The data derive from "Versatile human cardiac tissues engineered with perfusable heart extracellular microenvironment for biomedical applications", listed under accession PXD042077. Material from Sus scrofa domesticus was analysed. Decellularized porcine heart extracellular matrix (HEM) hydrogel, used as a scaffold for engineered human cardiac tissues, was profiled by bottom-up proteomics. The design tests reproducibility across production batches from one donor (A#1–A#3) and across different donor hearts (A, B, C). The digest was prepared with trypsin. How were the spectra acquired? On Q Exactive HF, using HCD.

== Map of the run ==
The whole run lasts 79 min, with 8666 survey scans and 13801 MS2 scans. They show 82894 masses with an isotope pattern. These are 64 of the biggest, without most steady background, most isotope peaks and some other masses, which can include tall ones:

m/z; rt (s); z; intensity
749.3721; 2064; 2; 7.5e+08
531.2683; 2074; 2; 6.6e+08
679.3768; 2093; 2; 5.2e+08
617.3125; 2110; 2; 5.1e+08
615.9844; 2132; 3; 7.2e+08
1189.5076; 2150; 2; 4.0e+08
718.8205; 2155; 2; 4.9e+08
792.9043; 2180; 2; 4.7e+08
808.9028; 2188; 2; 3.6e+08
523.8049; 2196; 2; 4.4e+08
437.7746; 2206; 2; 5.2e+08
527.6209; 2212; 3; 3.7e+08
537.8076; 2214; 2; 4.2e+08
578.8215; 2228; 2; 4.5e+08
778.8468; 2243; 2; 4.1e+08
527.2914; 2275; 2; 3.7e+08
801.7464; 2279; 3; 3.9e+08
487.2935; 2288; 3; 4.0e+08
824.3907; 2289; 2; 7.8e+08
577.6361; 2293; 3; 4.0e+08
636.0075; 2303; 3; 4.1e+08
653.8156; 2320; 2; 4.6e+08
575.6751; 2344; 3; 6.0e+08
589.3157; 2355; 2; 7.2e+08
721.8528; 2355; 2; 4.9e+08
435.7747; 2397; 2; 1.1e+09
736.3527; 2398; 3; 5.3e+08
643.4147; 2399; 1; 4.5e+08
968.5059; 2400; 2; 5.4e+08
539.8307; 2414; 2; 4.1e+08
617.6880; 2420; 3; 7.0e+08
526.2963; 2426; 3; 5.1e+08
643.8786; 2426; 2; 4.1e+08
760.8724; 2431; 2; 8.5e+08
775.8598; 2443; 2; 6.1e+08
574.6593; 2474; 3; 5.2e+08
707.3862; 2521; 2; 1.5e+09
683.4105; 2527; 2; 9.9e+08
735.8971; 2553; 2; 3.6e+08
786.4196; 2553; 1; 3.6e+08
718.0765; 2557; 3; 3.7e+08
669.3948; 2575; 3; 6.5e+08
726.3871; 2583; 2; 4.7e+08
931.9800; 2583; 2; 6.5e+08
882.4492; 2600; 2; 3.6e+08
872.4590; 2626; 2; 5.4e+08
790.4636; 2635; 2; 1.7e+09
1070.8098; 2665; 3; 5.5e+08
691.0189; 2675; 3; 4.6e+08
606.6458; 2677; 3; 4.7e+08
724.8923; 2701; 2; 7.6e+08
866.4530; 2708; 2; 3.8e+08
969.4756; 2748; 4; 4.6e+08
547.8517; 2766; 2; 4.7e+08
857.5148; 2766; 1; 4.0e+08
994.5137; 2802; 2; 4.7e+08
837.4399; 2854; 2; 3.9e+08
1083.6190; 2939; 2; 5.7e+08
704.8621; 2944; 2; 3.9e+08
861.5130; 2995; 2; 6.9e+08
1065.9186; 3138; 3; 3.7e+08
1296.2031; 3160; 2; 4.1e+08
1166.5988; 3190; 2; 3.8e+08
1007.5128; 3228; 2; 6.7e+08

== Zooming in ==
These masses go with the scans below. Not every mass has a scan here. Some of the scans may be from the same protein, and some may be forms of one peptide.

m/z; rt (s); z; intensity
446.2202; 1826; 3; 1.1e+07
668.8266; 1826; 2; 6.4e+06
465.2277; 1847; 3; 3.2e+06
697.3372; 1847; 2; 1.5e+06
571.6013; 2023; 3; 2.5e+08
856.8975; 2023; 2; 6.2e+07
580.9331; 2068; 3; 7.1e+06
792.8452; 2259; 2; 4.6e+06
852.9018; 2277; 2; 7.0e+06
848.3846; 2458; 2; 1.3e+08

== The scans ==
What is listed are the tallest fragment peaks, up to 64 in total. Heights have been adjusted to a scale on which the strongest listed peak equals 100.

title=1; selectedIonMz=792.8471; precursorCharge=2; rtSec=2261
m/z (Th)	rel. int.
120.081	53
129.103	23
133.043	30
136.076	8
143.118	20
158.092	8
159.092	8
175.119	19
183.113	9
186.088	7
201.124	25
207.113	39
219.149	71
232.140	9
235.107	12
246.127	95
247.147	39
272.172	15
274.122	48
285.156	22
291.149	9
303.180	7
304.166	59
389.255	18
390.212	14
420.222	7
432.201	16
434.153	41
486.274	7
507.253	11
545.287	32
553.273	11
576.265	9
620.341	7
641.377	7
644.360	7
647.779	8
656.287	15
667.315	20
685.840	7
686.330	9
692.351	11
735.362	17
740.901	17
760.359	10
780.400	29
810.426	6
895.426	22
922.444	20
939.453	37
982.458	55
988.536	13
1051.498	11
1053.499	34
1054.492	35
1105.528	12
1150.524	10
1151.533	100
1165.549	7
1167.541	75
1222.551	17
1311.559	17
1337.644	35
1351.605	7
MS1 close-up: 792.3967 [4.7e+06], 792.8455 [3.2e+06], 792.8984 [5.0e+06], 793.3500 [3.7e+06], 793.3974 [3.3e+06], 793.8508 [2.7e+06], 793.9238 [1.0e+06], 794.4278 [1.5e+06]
Ranking: {"C[Carbamidomethyl]LC[Carbamidomethyl]PDGFS[Formyl]LSSTGR": "90%"}
Peak labels:
120.081 Imm-F
133.043 a1
158.092 y1-NH3
175.119 y1
232.140 y2
246.127 a2
274.122 b2
420.222 y4
434.153 b3
507.253 y5
576.265 y11++
620.341 y6
647.779 y12-NH3++
656.287 y12++
735.362 y7
939.453 y9
1054.492 y10
1151.533 y11
1311.559 y12

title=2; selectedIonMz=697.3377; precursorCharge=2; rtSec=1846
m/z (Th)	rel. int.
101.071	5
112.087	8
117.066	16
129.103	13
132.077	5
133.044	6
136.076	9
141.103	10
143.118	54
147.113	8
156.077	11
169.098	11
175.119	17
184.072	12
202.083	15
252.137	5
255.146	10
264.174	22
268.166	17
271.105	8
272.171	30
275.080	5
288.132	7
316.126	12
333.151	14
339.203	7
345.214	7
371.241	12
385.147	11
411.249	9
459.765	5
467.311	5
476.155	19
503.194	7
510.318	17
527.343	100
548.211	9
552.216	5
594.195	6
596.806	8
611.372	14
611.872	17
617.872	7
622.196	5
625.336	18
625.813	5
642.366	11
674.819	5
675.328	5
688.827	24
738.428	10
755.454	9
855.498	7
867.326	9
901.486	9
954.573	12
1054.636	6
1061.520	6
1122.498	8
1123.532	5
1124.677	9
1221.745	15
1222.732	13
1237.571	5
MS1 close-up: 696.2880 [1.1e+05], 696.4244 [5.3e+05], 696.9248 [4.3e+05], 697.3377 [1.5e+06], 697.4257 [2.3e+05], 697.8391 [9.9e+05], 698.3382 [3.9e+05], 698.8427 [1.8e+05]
Ranking: {"[Carbamidomethyl]-SGNC[Carbamidomethyl]YLDVRPR": "75%", "something else": "25%"}
Peak labels:
112.087 Imm-R-NH3
117.066 a1
133.044 Imm-C(cam)
136.076 Imm-Y
175.119 y1
184.072 b2-H2O
202.083 b2
255.146 y2-NH3
272.171 y2
275.080 NC[Carbamidomethyl] internal
288.132 a3
316.126 b3
411.249 y3-NH3
459.765 y7++
476.155 b4
510.318 y4-NH3
527.343 y4
552.216 C[Carbamidomethyl]YLD internal
596.806 y9++
622.196 b5-NH3
625.336 y5-NH3
642.366 y5
688.827 precursor-NH3++
738.428 y6-NH3
755.454 y6
867.326 b7
901.486 y7-NH3
1061.520 y8-NH3
1122.498 b9

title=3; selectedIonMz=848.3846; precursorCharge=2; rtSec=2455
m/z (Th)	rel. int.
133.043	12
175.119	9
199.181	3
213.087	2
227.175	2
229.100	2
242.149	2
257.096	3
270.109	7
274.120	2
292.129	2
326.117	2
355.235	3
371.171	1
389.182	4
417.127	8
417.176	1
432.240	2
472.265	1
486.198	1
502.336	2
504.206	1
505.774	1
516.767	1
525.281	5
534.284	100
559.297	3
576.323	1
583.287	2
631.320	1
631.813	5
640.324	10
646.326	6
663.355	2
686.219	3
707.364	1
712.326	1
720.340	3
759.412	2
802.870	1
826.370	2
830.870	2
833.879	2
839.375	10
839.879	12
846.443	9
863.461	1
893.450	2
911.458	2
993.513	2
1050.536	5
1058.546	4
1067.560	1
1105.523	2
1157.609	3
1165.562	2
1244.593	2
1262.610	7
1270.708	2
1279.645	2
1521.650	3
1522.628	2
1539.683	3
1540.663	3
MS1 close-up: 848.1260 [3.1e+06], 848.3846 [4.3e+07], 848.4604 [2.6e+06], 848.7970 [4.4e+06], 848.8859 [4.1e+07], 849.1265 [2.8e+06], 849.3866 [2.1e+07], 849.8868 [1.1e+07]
Ranking: {"C[Pyro-carbamidomethyl]LC[Carbamidomethyl]PDGFSLSSTGRR": "75%", "something else": "25%"}
Peak labels:
133.043 Imm-C(cam)
175.119 y1
213.087 PD internal
229.100 a2
257.096 b2
270.109 PDG internal
274.120 LC[Carbamidomethyl] internal
292.129 GFS internal
417.127 b3
417.176 PDGF internal
432.240 y8++
472.265 y4-NH3
504.206 PDGFS internal
505.774 y9++
525.281 y10-H2O++
534.284 y10++
559.297 y5-NH3
576.323 y5
583.287 y11-NH3++
631.320 y12-H2O++
631.813 y12-NH3++
640.324 y12++
646.326 y6-NH3
663.355 y6
720.340 y13++
759.412 y7-NH3
839.375 precursor-H2O++
839.879 precursor-H2O++ 13C
846.443 y8-NH3
993.513 y9-NH3
1050.536 y10-NH3
1067.560 y10
1165.562 y11-NH3
1262.610 y12-NH3
1279.645 y12
1521.650 b14

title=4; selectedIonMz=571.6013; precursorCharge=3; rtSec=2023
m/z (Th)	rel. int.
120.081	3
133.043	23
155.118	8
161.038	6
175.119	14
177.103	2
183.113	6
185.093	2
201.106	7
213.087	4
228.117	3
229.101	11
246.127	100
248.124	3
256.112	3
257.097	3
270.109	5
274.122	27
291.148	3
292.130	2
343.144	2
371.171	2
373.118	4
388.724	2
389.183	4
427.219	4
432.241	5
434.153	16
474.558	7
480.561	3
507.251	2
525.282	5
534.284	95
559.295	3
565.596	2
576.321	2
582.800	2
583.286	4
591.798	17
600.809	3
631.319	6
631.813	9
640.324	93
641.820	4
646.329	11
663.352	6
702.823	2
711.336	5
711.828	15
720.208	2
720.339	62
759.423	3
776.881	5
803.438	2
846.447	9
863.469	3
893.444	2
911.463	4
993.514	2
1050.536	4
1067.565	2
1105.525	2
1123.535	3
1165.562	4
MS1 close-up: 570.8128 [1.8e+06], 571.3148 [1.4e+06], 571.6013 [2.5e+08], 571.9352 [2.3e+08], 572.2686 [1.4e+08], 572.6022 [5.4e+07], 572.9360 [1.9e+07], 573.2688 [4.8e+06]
Relative to scan 1, the neutral mass is about 128.10 Da heavier. Recurring here: scan 1's b2, b3 and y1. Shifted by that mass, divided by the ion's charge: that scan's y7 to 863.469 (y8 here), y9 to 1067.565 (y10 here), y11++ to 640.324 (y12++ here), y12++ to 720.339 (y13++ here).
Ranking: {"C[Carbamidomethyl]LC[Carbamidomethyl]PDGFSLSSTGRR": "99%"}
Peak labels:
120.081 Imm-F
133.043 a1
175.119 y1
185.093 PD-CO internal
213.087 PD internal
246.127 a2
256.112 b2-H2O
270.109 PDG internal
274.122 b2
292.130 GFS internal
373.118 C[Carbamidomethyl]PD internal
388.724 y7++
427.219 y12+++
432.241 y8++
434.153 b3
480.561 y13+++
525.282 y10-H2O++
534.284 y10++
559.295 y5-NH3
565.596 precursor-H2O+++
576.321 y5
583.286 y11-NH3++
591.798 y11++
631.319 y12-H2O++
631.813 y12-NH3++
640.324 y12++
646.329 y6-NH3
663.352 y6
711.336 y13-H2O++
711.828 y13-NH3++
720.339 y13++
776.881 y14++
846.447 y8-NH3
863.469 y8
993.514 y9-NH3
1050.536 y10-NH3
1067.565 y10
1165.562 y11-NH3

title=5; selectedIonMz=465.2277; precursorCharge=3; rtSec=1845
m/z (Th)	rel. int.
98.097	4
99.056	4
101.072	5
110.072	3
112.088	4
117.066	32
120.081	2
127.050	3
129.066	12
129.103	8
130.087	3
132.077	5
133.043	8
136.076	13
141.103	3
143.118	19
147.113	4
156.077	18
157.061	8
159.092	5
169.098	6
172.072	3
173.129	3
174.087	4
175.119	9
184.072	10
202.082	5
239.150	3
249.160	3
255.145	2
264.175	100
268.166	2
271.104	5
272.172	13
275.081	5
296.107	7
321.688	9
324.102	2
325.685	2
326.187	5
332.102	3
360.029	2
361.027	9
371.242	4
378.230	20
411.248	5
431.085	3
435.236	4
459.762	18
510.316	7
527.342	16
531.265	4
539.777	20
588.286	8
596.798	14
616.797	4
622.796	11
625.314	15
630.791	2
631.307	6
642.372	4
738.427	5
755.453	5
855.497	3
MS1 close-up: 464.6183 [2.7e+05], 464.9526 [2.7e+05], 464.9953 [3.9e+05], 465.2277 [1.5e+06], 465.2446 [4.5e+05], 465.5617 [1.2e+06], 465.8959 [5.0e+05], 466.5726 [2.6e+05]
Ranking: {"[Carbamidomethyl]-SGNC[Carbamidomethyl]YLDVRPR": "90%"}
Peak labels:
112.088 Imm-R-NH3
117.066 a1
133.043 Imm-C(cam)
136.076 Imm-Y
172.072 GN internal
174.087 a2
175.119 y1
184.072 b2-H2O
202.082 b2
255.145 y2-NH3
264.175 y4++
272.172 y2
275.081 NC[Carbamidomethyl] internal
296.107 C[Carbamidomethyl]Y-CO internal
321.688 y5++
324.102 C[Carbamidomethyl]Y internal
332.102 GNC[Carbamidomethyl] internal
378.230 y6++
411.248 y3-NH3
459.762 y7++
510.316 y4-NH3
527.342 y4
531.265 y8-NH3++
539.777 y8++
588.286 y9-NH3++
596.798 y9++
616.797 y10-NH3++
625.314 y10++
642.372 y5
738.427 y6-NH3
755.453 y6

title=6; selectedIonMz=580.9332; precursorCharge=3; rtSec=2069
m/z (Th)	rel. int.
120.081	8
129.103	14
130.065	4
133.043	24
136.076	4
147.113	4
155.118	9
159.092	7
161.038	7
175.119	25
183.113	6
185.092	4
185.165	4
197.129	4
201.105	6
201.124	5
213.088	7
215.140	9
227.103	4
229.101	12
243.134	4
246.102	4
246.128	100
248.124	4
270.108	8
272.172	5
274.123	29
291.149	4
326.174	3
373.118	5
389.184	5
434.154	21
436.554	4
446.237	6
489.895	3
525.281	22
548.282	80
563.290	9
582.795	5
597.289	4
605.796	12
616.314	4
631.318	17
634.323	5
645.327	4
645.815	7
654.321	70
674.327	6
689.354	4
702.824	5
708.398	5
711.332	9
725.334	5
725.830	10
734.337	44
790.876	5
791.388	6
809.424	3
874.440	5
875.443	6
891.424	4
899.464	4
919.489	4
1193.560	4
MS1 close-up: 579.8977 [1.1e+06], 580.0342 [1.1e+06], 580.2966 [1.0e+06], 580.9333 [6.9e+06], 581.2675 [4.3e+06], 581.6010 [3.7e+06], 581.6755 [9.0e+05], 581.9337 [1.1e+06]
Ranking: {"C[Carbamidomethyl]LC[Carbamidomethyl]PDGFSLS[Formyl]STGRR": "40%", "C[Carbamidomethyl]LC[Carbamidomethyl]PDGFSLSS[Formyl]TGRR": "40%", "C[Carbamidomethyl]LC[Carbamidomethyl]PDGFSLSST[Formyl]GRR": "5%", "something else": "15%"}
Peak labels, assuming the first:
120.081 Imm-F
133.043 a1
175.119 y1
183.113 SL-H2O internal
185.092 PD-CO internal
201.124 SL internal
213.088 PD internal
246.128 a2
270.108 PDG internal
274.123 b2
373.118 C[Carbamidomethyl]PD internal
434.154 b3
436.554 y12+++
446.237 y8++
489.895 y13+++
548.282 y10++
605.796 y11++
645.815 y12-NH3++
654.321 y12++
674.327 y6-NH3
725.334 y13-H2O++
725.830 y13-NH3++
734.337 y13++
790.876 y14++
874.440 y8-NH3
875.443 y8-NH3 13C
1193.560 y11-NH3

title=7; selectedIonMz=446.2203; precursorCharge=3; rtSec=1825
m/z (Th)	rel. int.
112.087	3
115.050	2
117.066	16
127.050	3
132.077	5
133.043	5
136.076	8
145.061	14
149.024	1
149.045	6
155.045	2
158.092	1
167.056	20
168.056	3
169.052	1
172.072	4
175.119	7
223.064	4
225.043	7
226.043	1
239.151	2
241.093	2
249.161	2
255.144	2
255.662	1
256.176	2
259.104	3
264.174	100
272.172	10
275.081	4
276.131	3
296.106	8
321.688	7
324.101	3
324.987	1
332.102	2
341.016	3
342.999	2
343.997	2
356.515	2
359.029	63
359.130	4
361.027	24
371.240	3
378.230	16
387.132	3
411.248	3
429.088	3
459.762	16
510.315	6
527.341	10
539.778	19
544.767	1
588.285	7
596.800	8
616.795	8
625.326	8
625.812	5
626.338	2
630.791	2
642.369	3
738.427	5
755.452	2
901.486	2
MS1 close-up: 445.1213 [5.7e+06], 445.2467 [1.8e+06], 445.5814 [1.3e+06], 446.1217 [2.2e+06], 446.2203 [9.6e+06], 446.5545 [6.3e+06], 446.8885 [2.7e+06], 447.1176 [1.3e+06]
Compared with scan 5, this peptide measures about 57.02 Da lighter. The peaks in common include scan 5's y4++, y5, y5++, y6, y6++, y7++, y8++ and y9++. Moved by the same mass: that scan's b2 to 145.061.
Ranking: {"SGNC[Carbamidomethyl]YLDVRPR": "99%"}
Peak labels:
112.087 Imm-R-NH3
117.066 a2
127.050 b2-H2O
133.043 Imm-C(cam)
136.076 Imm-Y
145.061 b2
158.092 y1-NH3
172.072 GN internal
175.119 y1
241.093 b3-H2O
255.144 y2-NH3
255.662 y4-NH3++
256.176 VR internal
259.104 b3
264.174 y4++
272.172 y2
275.081 NC[Carbamidomethyl] internal
296.106 C[Carbamidomethyl]Y-CO internal
321.688 y5++
324.101 C[Carbamidomethyl]Y internal
332.102 GNC[Carbamidomethyl] internal
378.230 y6++
411.248 y3-NH3
459.762 y7++
510.315 y4-NH3
527.341 y4
539.778 y8++
588.285 y9-NH3++
596.800 y9++
616.795 y10-NH3++
642.369 y5
738.427 y6-NH3
755.452 y6
901.486 y7-NH3

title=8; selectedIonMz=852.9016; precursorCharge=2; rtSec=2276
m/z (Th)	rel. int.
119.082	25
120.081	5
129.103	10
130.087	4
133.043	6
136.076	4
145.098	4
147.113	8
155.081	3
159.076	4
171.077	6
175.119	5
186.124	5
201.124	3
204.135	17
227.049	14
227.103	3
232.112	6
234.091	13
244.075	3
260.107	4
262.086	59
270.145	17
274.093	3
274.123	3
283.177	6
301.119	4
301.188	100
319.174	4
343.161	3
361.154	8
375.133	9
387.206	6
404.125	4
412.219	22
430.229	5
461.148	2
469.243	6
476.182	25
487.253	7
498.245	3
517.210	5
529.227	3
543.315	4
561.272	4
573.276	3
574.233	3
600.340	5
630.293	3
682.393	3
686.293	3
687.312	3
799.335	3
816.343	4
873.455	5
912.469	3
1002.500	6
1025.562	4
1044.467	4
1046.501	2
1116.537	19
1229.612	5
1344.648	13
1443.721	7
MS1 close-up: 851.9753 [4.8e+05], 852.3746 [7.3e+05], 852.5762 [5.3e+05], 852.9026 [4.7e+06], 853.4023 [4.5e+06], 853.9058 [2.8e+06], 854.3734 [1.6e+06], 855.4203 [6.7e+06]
Ranking: {"TC[Carbamidomethyl]VDINEC[Carbamidomethyl]LLE[Carbamidomethyl]PGK": "70%", "something else": "30%"}
Peak labels:
129.103 y1-H2O
130.087 y1-NH3
133.043 Imm-C(cam)
147.113 y1
155.081 PG internal
186.124 y2-H2O
204.135 y2
232.112 C[Carbamidomethyl]V-CO internal
234.091 a2
244.075 b2-H2O
260.107 C[Carbamidomethyl]V internal
262.086 b2
274.123 C[Carbamidomethyl]L internal
283.177 y3-H2O
301.188 y3
343.161 DIN internal
361.154 b3
375.133 C[Carbamidomethyl]VD internal
387.206 C[Carbamidomethyl]LL internal
404.125 NEC[Carbamidomethyl] internal
469.243 y4-H2O
476.182 b4
487.253 y4
517.210 INEC[Carbamidomethyl] internal
600.340 y5
873.455 y7
1002.500 y8
1116.537 y9
1229.612 y10
1344.648 y11
1443.721 y12

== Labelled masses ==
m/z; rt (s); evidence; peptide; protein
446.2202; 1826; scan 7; SGNC[Carbamidomethyl]YLDVRPR; FBN1
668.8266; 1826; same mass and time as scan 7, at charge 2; SGNC[Carbamidomethyl]YLDVRPR; FBN1
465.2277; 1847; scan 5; [Carbamidomethyl]-SGNC[Carbamidomethyl]YLDVRPR; FBN1
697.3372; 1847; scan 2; [Carbamidomethyl]-SGNC[Carbamidomethyl]YLDVRPR (uncertain); FBN1, if the peptide is right
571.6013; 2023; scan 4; C[Carbamidomethyl]LC[Carbamidomethyl]PDGFSLSSTGRR; FBN1
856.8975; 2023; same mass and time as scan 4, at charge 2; C[Carbamidomethyl]LC[Carbamidomethyl]PDGFSLSSTGRR; FBN1
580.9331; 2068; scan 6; C[Carbamidomethyl]LC[Carbamidomethyl]PDGFSLS[Formyl]STGRR (site uncertain); FBN1
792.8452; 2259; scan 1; C[Carbamidomethyl]LC[Carbamidomethyl]PDGFS[Formyl]LSSTGR; FBN1
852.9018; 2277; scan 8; TC[Carbamidomethyl]VDINEC[Carbamidomethyl]LLE[Carbamidomethyl]PGK (uncertain); FBN1, if the peptide is right
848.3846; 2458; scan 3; C[Pyro-carbamidomethyl]LC[Carbamidomethyl]PDGFSLSSTGRR (uncertain); FBN1, if the peptide is right

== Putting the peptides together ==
- Scans 1, 4, 5, 6 and 7: 3 peptides of Fibrillin-1 (FBN1, Q9TV36). These scans cover residues 1531-1541 and 2038-2052 of its 2871 residues. Scans 2, 3 and 8 may belong here too.